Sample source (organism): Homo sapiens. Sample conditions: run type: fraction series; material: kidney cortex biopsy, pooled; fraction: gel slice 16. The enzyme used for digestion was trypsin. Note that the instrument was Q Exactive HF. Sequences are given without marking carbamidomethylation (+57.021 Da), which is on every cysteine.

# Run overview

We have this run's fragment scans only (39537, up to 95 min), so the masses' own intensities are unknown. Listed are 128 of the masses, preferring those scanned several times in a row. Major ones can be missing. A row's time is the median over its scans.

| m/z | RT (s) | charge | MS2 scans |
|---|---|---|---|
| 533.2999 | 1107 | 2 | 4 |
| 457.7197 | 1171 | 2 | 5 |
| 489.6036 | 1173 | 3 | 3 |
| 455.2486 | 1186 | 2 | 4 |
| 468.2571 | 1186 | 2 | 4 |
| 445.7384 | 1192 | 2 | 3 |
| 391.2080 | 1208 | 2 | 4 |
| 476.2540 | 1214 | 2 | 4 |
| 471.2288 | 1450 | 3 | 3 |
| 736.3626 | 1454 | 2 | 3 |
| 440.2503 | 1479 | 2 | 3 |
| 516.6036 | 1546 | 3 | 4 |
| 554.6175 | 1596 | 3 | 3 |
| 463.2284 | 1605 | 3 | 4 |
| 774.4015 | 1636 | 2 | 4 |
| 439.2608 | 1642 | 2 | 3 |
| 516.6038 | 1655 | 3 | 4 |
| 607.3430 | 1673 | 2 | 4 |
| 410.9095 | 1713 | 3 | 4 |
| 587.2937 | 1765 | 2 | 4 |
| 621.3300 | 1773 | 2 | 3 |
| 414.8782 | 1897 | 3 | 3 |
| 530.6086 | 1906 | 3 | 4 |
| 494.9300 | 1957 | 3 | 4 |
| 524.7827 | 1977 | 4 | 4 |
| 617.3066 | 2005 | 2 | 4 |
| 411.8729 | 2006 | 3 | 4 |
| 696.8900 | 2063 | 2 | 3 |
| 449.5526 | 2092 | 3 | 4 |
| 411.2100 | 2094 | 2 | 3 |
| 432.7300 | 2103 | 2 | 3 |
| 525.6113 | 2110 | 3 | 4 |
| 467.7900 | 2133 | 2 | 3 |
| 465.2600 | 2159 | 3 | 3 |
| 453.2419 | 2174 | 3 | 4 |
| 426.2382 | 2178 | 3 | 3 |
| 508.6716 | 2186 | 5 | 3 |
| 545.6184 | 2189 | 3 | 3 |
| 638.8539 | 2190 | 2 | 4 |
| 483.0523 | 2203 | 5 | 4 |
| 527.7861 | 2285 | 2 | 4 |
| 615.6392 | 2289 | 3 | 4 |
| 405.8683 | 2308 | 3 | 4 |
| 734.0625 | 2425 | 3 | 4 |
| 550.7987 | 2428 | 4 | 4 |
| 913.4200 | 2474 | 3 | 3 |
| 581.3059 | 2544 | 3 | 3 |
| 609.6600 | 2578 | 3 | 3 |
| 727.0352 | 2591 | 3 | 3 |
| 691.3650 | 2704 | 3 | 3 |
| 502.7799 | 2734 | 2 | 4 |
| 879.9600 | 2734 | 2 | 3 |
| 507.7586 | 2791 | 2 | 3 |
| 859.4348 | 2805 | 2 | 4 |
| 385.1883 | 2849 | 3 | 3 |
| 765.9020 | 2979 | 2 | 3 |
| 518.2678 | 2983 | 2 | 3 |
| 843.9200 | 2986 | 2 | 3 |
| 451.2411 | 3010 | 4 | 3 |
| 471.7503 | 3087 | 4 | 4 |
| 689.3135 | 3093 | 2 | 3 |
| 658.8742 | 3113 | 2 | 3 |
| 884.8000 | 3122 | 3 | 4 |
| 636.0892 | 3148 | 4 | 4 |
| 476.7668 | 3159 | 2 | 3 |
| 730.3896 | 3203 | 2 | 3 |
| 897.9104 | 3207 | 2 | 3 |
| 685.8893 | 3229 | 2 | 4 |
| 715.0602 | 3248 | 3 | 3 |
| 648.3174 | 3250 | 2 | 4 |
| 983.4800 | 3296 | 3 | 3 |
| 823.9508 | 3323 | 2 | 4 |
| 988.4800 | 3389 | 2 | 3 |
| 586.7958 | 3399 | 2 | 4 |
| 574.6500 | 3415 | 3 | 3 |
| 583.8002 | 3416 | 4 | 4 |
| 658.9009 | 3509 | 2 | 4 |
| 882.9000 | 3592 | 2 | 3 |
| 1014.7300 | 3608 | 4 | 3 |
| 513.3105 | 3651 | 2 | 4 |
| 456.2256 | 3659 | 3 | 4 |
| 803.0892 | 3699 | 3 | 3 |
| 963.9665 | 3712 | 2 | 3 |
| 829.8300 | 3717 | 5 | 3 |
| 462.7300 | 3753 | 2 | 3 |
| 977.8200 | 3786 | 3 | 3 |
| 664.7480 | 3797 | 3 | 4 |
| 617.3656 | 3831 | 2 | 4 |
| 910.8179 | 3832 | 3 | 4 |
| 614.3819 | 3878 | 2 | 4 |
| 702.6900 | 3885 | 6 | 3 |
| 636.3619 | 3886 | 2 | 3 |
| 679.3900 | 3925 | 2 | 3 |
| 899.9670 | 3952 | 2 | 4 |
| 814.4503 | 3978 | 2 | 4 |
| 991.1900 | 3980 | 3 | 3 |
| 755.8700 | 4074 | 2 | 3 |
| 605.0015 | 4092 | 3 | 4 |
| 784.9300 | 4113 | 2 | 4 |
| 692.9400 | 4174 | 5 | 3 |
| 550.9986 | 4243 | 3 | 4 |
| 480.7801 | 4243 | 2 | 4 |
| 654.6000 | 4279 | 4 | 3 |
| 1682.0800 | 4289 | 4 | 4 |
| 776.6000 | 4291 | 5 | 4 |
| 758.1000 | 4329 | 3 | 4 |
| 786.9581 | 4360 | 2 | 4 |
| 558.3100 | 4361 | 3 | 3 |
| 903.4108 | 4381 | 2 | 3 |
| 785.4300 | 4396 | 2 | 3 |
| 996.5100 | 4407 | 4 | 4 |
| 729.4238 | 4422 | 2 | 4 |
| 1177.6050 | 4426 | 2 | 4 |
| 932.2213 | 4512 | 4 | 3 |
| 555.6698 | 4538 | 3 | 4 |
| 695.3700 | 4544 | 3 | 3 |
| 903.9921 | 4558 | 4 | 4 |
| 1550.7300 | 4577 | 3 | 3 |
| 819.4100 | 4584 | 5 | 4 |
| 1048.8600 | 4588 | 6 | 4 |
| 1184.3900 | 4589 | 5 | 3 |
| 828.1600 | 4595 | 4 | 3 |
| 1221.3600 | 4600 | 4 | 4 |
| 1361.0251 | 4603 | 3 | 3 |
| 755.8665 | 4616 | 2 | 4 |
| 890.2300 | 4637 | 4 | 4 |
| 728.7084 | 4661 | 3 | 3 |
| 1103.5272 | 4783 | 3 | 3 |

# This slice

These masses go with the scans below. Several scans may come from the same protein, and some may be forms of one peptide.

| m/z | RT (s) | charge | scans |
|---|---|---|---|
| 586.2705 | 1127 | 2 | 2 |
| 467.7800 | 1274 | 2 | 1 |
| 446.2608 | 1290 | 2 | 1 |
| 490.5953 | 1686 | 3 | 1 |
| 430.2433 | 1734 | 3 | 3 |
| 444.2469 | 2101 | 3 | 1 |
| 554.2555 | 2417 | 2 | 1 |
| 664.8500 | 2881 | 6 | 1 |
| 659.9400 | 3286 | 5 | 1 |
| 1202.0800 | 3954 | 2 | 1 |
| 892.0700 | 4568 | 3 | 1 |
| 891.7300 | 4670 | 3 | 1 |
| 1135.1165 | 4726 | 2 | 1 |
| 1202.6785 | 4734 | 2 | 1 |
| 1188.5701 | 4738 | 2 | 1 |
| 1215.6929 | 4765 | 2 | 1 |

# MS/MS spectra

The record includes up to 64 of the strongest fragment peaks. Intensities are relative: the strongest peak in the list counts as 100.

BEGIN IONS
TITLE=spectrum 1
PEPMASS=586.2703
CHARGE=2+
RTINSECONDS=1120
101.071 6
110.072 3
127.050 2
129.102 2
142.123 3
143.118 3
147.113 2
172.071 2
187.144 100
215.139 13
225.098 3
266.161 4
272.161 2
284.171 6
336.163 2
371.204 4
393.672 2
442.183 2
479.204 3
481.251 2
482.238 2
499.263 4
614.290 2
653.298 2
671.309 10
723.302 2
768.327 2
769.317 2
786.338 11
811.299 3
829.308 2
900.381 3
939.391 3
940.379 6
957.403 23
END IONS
Peak assignments: 147.113 y_1 +K | 284.171 y_2 +H | 371.204 y_3 +S | 499.263 y_4 +Q | 614.290 y_5 +D | 671.309 y_6 +G | 336.163 y_6(2+) | 786.338 y_7 +N[Deamidated] | 393.672 y_7(2+) | 900.381 y_8 +N | 957.403 y_9 +G | 479.204 y_9(2+) | 215.139 b_2 +TI | 272.161 b_3 +G | 129.102 y_1-18 | 266.161 y_2-18 | 481.251 y_4-18 | 482.238 y_4-17 | 653.298 y_6-18 | 768.327 y_7-18 | 769.317 y_7-17 | 442.183 y_8-17(2+) | 939.391 y_9-18 | 940.379 y_9-17 | 187.144 a_2 | 172.071 internal GN | 225.098 internal SH | 101.071 Q immonium | 110.072 H immonium
Potential peptides:
1. TIGNN[Deamidated]GDQSHK | 0.99

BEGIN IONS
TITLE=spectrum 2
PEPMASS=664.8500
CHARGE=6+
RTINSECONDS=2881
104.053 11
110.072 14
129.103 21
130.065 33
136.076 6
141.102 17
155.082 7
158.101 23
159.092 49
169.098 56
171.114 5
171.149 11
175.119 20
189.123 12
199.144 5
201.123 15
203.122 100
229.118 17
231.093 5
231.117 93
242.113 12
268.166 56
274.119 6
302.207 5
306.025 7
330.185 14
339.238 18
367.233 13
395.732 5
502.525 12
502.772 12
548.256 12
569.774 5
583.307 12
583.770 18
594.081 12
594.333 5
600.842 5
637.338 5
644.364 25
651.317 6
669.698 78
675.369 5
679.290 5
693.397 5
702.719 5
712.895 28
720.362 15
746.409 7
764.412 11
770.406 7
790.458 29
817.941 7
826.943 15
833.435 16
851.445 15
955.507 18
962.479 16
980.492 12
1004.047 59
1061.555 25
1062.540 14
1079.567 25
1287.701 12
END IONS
Peak assignments: 175.119 y_1 +R | 693.397 y_5 | 790.458 y_6 +P | 395.732 y_6(2+) | 1287.701 y_11 | 644.364 y_11(2+) | 712.895 y_12(2+) +H | 770.406 y_13(2+) +D | 826.943 y_14(2+) +I | 955.507 y_17(2+) +GSL | 637.338 y_17(3+) | 1004.047 y_18(2+) +P | 669.698 y_18(3+) | 702.719 y_19(3+) +V | 651.317 b_6 | 764.412 b_7 +I | 548.256 b_10(2+) +GCN | 583.770 b_11(2+) +A | 817.941 y_14-18(2+) | 242.113 internal PGS | 268.166 internal PAV | 367.233 internal PAVV | 583.307 internal PGSLID | 110.072 H immonium | 136.076 Y immonium | 159.092 W immonium
Potential peptides:
1. INNAHTIGCNAVSWAPAVVPGSLIDHPSGQKPNYIKR picked at isotope +2 | 0.90

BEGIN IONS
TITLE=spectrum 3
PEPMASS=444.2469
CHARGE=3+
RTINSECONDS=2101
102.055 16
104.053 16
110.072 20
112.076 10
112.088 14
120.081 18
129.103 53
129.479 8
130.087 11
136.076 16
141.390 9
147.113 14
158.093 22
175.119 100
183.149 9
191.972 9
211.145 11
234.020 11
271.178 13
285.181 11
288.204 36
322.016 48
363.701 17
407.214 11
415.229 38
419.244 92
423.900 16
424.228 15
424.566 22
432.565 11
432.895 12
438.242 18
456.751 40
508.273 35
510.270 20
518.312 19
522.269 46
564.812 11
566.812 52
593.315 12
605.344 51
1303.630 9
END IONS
Peak assignments: 175.119 y_1 +R | 288.204 y_2 +I | 419.244 y_3 +M | 518.312 y_4 +V | 605.344 y_5 +S | 363.701 b_5(2+) | 407.214 b_6(2+) +S | 456.751 b_7(2+) +V | 522.269 b_8(2+) +M | 158.093 y_1-17 | 271.178 y_2-17 | 438.242 precursor-18(3+) | 104.053 M immonium | 112.088 R-17 immonium
Potential peptides:
1. [Acetyl]-ILDRWSVMIR | 0.90

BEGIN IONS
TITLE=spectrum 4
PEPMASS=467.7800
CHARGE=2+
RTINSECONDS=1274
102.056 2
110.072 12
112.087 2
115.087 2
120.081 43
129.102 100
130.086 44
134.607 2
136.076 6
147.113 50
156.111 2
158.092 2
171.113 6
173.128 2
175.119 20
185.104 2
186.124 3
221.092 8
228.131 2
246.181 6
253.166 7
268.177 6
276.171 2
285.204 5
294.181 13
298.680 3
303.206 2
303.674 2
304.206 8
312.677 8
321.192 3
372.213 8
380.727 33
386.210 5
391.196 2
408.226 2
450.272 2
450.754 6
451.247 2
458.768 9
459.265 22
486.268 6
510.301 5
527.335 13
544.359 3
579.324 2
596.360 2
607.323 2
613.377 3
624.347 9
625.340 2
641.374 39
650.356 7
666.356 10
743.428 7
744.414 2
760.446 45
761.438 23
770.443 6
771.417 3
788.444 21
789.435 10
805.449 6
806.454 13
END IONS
Peak assignments: 147.113 y_1 +K | 294.181 y_2 +F | 408.226 y_3 +N | 650.356 y_5 +IE | 806.454 y_6 +R | 285.204 b_2 +KR | 527.335 b_4 +IE | 641.374 b_5 +N | 321.192 b_5(2+) | 788.444 b_6 +F | 129.102 y_1-18 | 130.086 y_1-17 | 276.171 y_2-18 | 391.196 y_3-17 | 789.435 y_6-17 | 268.177 b_2-17 | 510.301 b_4-17 | 624.347 b_5-17 | 312.677 b_5-17(2+) | 770.443 b_6-18 | 771.417 b_6-17 | 386.210 b_6-17(2+) | 613.377 a_5 | 760.446 a_6 | 458.768 precursor-18(2+) | 459.265 precursor-17(2+) | 102.056 E immonium | 112.087 R-17 immonium | 120.081 F immonium
Potential peptides:
1. KRIENFK | 0.90

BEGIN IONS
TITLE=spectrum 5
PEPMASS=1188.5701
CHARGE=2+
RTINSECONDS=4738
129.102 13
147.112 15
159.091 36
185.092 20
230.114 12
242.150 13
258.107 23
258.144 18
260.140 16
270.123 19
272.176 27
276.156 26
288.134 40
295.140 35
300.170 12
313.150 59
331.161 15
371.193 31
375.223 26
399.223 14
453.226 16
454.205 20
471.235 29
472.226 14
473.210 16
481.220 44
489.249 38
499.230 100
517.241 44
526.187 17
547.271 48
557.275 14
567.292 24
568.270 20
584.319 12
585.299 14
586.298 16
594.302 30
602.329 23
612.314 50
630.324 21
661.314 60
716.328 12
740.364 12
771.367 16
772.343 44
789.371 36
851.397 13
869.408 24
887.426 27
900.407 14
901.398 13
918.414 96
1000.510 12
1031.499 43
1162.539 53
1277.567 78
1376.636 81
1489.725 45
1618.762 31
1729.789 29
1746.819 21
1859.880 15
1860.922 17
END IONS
Peak assignments: 147.112 y_1 +K | 276.156 y_2 +E | 375.223 y_3 +V | 547.271 y_5 +GD | 661.314 y_6 +N | 789.371 y_7 +Q | 918.414 y_8 +E | 1031.499 y_9 +I | 1162.539 y_10 +M | 1277.567 y_11 +D | 1376.636 y_12 +V | 1489.725 y_13 +I | 1618.762 y_14 +E | 1746.819 y_15 +Q | 230.114 b_3 +AGT | 331.161 b_4 +T | 517.241 b_5 +W | 630.324 b_6 +I | 887.426 b_8 +QE | 1000.510 b_9 +I | 129.102 y_1-18 | 258.144 y_2-18 | 771.367 y_7-18 | 772.343 y_7-17 | 900.407 y_8-18 | 901.398 y_8-17 | 1729.789 y_15-17 | 313.150 b_4-18 | 499.230 b_5-18 | 612.314 b_6-18 | 869.408 b_8-18 | 602.329 a_6 | 242.150 internal IQ | 258.107 internal QE | 260.140 internal TW-28 | 270.123 internal TW-18 | 272.176 internal WI-28 | 288.134 internal TW | 300.170 internal WI | 371.193 internal IQE | 557.275 internal WIQE | 159.091 W immonium
Potential peptides:
1. AGTTWIQEIVDMIEQNGDVEK | 0.99

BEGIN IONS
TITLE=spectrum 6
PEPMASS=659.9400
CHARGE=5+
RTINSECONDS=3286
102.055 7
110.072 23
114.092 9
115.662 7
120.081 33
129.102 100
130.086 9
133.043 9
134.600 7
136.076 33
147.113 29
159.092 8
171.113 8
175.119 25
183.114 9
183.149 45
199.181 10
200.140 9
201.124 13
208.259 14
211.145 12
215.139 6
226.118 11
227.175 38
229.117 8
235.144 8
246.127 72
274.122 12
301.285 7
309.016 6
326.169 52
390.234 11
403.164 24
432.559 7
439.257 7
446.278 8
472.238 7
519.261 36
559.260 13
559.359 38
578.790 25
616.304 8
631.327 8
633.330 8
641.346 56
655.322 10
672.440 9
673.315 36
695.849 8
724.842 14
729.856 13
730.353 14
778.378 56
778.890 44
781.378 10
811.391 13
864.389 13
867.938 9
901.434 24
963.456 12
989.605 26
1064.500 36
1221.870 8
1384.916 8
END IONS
Peak assignments: 147.113 y_1 +K | 390.234 y_4 +AAT | 901.434 y_9 | 559.260 y_11(2+) +TD | 673.315 y_13(2+) +DL | 729.856 y_14(2+) +L | 778.378 y_15(2+) +P | 519.261 y_15(3+) | 274.122 b_2 +CL | 403.164 b_3 +E | 129.102 y_1-18 | 130.086 y_1-17 | 133.043 a_1 | 246.127 a_2 | 326.169 internal PLD | 439.257 internal LPLD | 102.055 E immonium | 110.072 H immonium | 730.353 y_14(2+)+i
Potential peptides:
1. CLEN[Deamidated]GNLKEKDILVLPLDLTDTGSHEAATK | 0.65
2. CLENGN[Deamidated]LKEKDILVLPLDLTDTGSHEAATK | 0.15
3. CLENGNLKEKDILVLPLDLTDTGSHEAATK picked at isotope +1 | 0.10

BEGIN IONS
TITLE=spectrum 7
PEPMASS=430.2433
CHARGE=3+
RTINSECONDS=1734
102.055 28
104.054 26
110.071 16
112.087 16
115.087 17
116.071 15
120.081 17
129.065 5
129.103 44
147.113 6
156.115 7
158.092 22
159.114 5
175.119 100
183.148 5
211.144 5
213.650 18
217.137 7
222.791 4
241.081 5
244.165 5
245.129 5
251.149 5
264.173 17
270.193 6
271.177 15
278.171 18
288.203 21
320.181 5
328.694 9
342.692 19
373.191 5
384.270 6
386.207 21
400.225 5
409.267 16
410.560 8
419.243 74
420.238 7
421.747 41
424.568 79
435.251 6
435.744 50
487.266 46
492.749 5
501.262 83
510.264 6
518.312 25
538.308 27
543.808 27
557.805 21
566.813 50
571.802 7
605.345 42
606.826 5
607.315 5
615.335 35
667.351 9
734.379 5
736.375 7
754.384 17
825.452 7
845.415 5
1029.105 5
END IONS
Compared with scan 3, this peptide measures about 42.01 Da lighter. Recurring here: that scan's y_1, y_2, y_3, y_4 and y_5. Moved by the same mass, divided by the ion's charge: scan 3's b_5(2+) to 342.692, b_6(2+) to 386.207, b_7(2+) to 435.744, b_8(2+) to 501.262.
Peak assignments: 175.119 y_1 +R | 288.203 y_2 +I | 419.243 y_3 +M | 518.312 y_4 +V | 605.345 y_5 +S | 342.692 b_5(2+) | 386.207 b_6(2+) +S | 435.744 b_7(2+) +V | 501.262 b_8(2+) +M | 557.805 b_9(2+) +I | 158.092 y_1-17 | 270.193 y_2-18 | 271.177 y_2-17 | 251.149 y_4-17(2+) | 667.351 b_5-17 | 754.384 b_6-17 | 492.749 b_8-17(2+) | 424.568 precursor-17(3+) | 217.137 internal MI-28 | 245.129 internal MI | 104.054 M immonium | 112.087 R-17 immonium
Potential peptides:
1. ILDRWSVMIR | 0.95

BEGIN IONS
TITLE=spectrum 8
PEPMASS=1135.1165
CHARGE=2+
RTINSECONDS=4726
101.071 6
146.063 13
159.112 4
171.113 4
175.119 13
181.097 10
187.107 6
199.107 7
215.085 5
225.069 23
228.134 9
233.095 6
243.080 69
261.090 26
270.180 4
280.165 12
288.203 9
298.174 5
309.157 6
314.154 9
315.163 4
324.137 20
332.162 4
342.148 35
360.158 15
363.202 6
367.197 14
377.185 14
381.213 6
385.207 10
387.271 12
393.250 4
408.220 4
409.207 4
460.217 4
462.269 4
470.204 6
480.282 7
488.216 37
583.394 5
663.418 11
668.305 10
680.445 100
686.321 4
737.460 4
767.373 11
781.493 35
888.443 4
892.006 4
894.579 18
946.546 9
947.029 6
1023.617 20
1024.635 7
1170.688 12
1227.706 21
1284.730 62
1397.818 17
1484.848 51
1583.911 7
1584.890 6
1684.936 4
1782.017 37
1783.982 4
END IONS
Peak assignments: 175.119 y_1 +R | 288.203 y_2 +L | 387.271 y_3 +V | 583.394 y_5 +PV | 680.445 y_6 +P | 781.493 y_7 +T | 894.579 y_8 +I | 1023.617 y_9 +E | 1170.688 y_10 +F | 1227.706 y_11 +G | 1284.730 y_12 +G | 1397.818 y_13 +L | 1484.848 y_14 +S | 1583.911 y_15 +V | 1782.017 y_17 +PT | 261.090 b_2 +[Acetyl]-MS | 360.158 b_3 +V | 488.216 b_4 +Q | 686.321 b_6 +PT | 663.418 y_6-17 | 947.029 y_18-17(2+) | 243.080 b_2-18 | 342.148 b_3-18 | 470.204 b_4-18 | 668.305 b_6-18 | 767.373 b_7-18 | 146.063 a_1 | 233.095 a_2 | 332.162 a_3 | 159.112 internal SV-28 | 171.113 internal LG | 181.097 internal PT-18 | 187.107 internal SV | 199.107 internal PT | 228.134 internal VQ | 280.165 internal PTV-18 | 298.174 internal PTV | 385.207 internal PTVS | 393.250 internal PPVV | 101.071 Q immonium
Potential peptides:
1. [Acetyl]-MSVQPTVSLGGFEITPPVVLR | 0.85
2. something unlisted | 0.15

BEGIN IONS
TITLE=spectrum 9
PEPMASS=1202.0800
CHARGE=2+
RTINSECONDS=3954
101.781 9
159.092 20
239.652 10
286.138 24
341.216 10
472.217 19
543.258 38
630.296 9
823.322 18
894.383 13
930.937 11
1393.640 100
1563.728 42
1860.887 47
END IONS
Peak assignments: no assignments
Potential peptides: no confident match

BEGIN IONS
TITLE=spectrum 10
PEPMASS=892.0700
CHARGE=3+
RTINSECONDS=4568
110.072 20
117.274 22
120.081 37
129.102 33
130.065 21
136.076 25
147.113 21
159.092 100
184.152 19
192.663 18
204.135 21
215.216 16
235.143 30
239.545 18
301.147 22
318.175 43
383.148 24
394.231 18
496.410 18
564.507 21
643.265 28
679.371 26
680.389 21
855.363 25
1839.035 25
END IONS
Peak assignments: 147.113 y_1 +K | 204.135 y_2 +G | 318.175 y_3 +N | 679.371 y_6 +TFI | 383.148 b_3 +MNH | 643.265 b_5 +M[Oxidation]L | 129.102 y_1-18 | 301.147 y_3-17 | 110.072 H immonium | 120.081 F immonium | 136.076 Y immonium | 159.092 W immonium
Potential peptides:
1. MNHM[Oxidation]LPDPGTWEEYFETFINGK picked at isotope +2 | 0.85
2. something unlisted | 0.15

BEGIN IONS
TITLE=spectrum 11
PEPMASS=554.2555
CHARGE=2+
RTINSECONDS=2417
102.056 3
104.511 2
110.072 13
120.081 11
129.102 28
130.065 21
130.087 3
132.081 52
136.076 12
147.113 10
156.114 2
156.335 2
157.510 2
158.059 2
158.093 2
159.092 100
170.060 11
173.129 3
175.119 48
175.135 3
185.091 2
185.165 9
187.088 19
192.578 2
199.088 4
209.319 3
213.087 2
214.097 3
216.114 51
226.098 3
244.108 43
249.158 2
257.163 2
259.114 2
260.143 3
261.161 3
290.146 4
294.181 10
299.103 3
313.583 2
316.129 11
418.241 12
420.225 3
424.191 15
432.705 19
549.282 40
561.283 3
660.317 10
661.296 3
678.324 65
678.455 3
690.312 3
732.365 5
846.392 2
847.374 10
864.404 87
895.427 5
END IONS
Peak assignments: 175.119 y_1 +R | 290.146 y_2 +D | 418.241 y_3 +K | 549.282 y_4 +M | 678.324 y_5 +E | 864.404 y_6 +W | 432.705 y_6(2+) | 244.108 b_2 +GW | 158.093 y_1-17 | 660.317 y_5-18 | 661.296 y_5-17 | 846.392 y_6-18 | 847.374 y_6-17 | 424.191 y_6-17(2+) | 226.098 b_2-18 | 216.114 a_2 | 260.143 internal MK | 316.129 internal WE | 102.056 E immonium | 159.092 W immonium
Potential peptides:
1. GWWEMKDR | 0.99

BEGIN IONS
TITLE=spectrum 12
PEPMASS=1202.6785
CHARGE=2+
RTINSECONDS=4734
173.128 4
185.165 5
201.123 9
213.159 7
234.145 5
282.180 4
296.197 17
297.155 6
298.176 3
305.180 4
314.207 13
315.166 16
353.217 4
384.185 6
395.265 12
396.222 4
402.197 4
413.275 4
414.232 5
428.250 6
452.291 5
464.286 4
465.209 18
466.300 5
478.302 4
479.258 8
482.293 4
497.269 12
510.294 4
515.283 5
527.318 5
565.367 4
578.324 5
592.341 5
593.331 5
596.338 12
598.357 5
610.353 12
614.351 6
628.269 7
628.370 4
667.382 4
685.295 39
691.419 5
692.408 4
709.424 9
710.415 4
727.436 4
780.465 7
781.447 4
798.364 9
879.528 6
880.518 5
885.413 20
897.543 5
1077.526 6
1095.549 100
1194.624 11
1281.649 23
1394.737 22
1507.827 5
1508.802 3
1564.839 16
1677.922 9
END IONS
Peak assignments: 234.145 y_2 +SK | 305.180 y_3 +A | 465.209 y_4 +C | 628.269 y_5 +Y | 685.295 y_6 +G | 885.413 y_8 +SI | 1095.549 y_10 +PL | 1194.624 y_11 +V | 1281.649 y_12 +S | 1394.737 y_13 +I | 1507.827 y_14 +I | 1564.839 y_15 +G | 1677.922 y_16 +L | 213.159 b_2 +IV | 314.207 b_3 +T | 413.275 b_4 +V | 527.318 b_5 +N | 614.351 b_6 +S | 727.436 b_7 +I | 897.543 b_9 +LG | 1077.526 y_10-18 | 296.197 b_3-18 | 395.265 b_4-18 | 510.294 b_5-17 | 596.338 b_6-18 | 709.424 b_7-18 | 710.415 b_7-17 | 879.528 b_9-18 | 880.518 b_9-17 | 185.165 a_2 | 173.128 internal VT-28 | 201.123 internal VT | 297.155 internal TVN-18 | 298.176 internal PLS | 315.166 internal TVN | 402.197 internal TVNS | 414.232 internal VTVN | 428.250 internal NSIL
Potential peptides:
1. IVTVNSILGIISVPLSIGYCASK | 0.99

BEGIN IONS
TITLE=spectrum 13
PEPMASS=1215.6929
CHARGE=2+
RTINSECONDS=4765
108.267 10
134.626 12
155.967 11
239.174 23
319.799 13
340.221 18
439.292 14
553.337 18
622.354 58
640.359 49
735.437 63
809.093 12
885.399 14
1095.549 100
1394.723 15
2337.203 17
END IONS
Peak assignments: 885.399 y_8 | 1095.549 y_10 +PL | 1394.723 y_13 +ISV | 239.174 b_2 +[Delta:H(2)C(2)]-IV | 340.221 b_3 +T | 439.292 b_4 +V | 553.337 b_5 +N | 640.359 b_6 +S | 622.354 b_6-18 | 735.437 b_7-18
Potential peptides:
1. [Delta:H(2)C(2)]-IVTVNSILGIISVPLSIGYCASK | 0.40
2. something unlisted | 0.60

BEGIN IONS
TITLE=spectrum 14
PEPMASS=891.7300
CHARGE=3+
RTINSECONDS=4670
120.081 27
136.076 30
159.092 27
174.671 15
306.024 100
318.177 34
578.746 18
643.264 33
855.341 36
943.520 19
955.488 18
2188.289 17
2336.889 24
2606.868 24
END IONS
Peak assignments: 318.177 y_3 +NGK | 955.488 y_8 | 643.264 b_5 | 855.341 b_7 +PD | 120.081 F immonium | 136.076 Y immonium | 159.092 W immonium
Potential peptides:
1. MNHM[Oxidation]LPDPGTWEEYFETFINGK picked at isotope +1 | 0.30
2. M[Oxidation]NHMLPDPGTWEEYFETFINGK picked at isotope +1 | 0.30
3. something unlisted | 0.40

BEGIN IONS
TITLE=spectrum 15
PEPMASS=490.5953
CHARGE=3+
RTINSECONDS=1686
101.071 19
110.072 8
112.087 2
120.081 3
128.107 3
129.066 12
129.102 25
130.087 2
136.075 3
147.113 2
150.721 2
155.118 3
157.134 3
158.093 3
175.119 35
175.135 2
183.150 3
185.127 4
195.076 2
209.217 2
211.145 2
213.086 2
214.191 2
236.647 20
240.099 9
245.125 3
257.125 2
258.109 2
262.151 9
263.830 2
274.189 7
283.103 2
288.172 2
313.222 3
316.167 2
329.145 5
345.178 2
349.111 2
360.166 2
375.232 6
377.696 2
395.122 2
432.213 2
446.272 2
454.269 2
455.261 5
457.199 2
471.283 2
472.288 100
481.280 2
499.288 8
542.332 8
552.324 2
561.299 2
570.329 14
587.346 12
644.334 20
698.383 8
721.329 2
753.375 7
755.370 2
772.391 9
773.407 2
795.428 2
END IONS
Peak assignments: 175.119 y_1 +R | 262.151 y_2 +S | 375.232 y_3 +L | 472.288 y_4 +P | 236.647 y_4(2+) | 644.334 y_6 +GD | 772.391 y_7 +Q | 313.222 b_3 +KIA | 499.288 b_5 +EG | 570.329 b_6 +A | 698.383 b_7 +Q | 158.093 y_1-17 | 245.125 y_2-17 | 455.261 y_4-17 | 755.370 y_7-17 | 377.696 y_7-18(2+) | 481.280 b_5-18 | 214.191 a_2 | 542.332 a_6 | 129.066 internal GA | 157.134 internal IA-28 | 183.150 internal PL-28 | 185.127 internal IA | 211.145 internal PL | 213.086 internal DP | 240.099 internal AEG-18 | 257.125 internal QQ | 258.109 internal AEG | 329.145 internal AEGA | 101.071 Q immonium | 112.087 R-17 immonium
Potential peptides:
1. KIAEGAQQGDPLSR | 0.99

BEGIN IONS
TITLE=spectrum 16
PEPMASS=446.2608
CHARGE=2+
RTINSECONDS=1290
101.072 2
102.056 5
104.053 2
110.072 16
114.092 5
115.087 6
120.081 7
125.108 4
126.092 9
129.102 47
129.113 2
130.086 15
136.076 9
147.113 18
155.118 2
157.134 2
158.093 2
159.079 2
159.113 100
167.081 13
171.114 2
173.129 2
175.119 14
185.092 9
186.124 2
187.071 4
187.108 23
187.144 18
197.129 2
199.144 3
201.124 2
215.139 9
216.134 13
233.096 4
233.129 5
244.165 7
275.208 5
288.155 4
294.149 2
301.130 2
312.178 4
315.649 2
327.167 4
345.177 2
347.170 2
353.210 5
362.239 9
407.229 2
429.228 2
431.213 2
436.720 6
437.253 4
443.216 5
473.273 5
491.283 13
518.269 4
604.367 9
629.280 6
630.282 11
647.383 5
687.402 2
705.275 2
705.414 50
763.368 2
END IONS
Peak assignments: 147.113 y_1 +K | 275.208 y_2 +K | 362.239 y_3 +S | 491.283 y_4 +E | 604.367 y_5 +L | 705.414 y_6 +T | 353.210 y_6(2+) | 187.108 b_2 +SV | 288.155 b_3 +T | 129.102 y_1-18 | 130.086 y_1-17 | 473.273 y_4-18 | 687.402 y_6-18 | 159.113 a_2 | 437.253 precursor-18(2+) | 173.129 internal VT-28 | 187.144 internal TL-28 | 197.129 internal TL-18 | 201.124 internal VT | 215.139 internal TL | 216.134 internal SK | 327.167 internal ESK-18 | 345.177 internal ESK | 431.213 internal TLES | 102.056 E immonium
Potential peptides:
1. SVTLESKK | 0.99

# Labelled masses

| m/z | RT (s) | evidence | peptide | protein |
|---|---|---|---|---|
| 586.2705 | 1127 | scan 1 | TIGNN[Deamidated]GDQSHK | DHRS7 |
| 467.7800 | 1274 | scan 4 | KRIENFK | DHRS7 |
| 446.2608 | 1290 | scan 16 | SVTLESKK | MRPS9 |
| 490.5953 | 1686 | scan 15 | KIAEGAQQGDPLSR | NAGK |
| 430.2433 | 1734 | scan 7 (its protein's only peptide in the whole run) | ILDRWSVMIR | DGKK (rests on one peptide) |
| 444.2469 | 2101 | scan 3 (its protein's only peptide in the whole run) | [Acetyl]-ILDRWSVMIR | DGKK (rests on one peptide) |
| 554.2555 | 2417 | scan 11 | GWWEMKDR | SULT1C2 |
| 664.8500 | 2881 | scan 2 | INNAHTIGCNAVSWAPAVVPGSLIDHPSGQKPNYIKR picked at isotope +2 | SEC13 |
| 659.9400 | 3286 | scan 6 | CLEN[Deamidated]GNLKEKDILVLPLDLTDTGSHEAATK (uncertain) | DHRS7 |
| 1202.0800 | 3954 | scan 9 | unlabelled | - |
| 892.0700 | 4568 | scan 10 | MNHM[Oxidation]LPDPGTWEEYFETFINGK picked at isotope +2 | SULT1C2 |
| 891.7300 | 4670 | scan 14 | MNHM[Oxidation]LPDPGTWEEYFETFINGK picked at isotope +1 (only a guess) | SULT1C2, if the peptide is right |
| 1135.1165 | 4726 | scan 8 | [Acetyl]-MSVQPTVSLGGFEITPPVVLR | NPM1 |
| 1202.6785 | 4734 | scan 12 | IVTVNSILGIISVPLSIGYCASK | DHRS7 |
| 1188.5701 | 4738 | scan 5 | AGTTWIQEIVDMIEQNGDVEK | SULT1C2 |
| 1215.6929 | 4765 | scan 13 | [Delta:H(2)C(2)]-IVTVNSILGIISVPLSIGYCASK (only a guess) | DHRS7, if the peptide is right |

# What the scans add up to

- Scans 1, 4, 6 and 12: 4 peptides of Dehydrogenase/reductase SDR family member 7 (DHRS7, Q9Y394). These scans cover residues 94-123, 185-207, 253-263 and 315-321 of its 339 residues. Scan 13 may belong here too.
- Scans 5, 10 and 11: 3 peptides of Sulfotransferase 1C2 (SULT1C2, O00338). These scans cover residues 50-70, 146-167 and 179-186 of its 296 residues. Scan 14 may belong here too.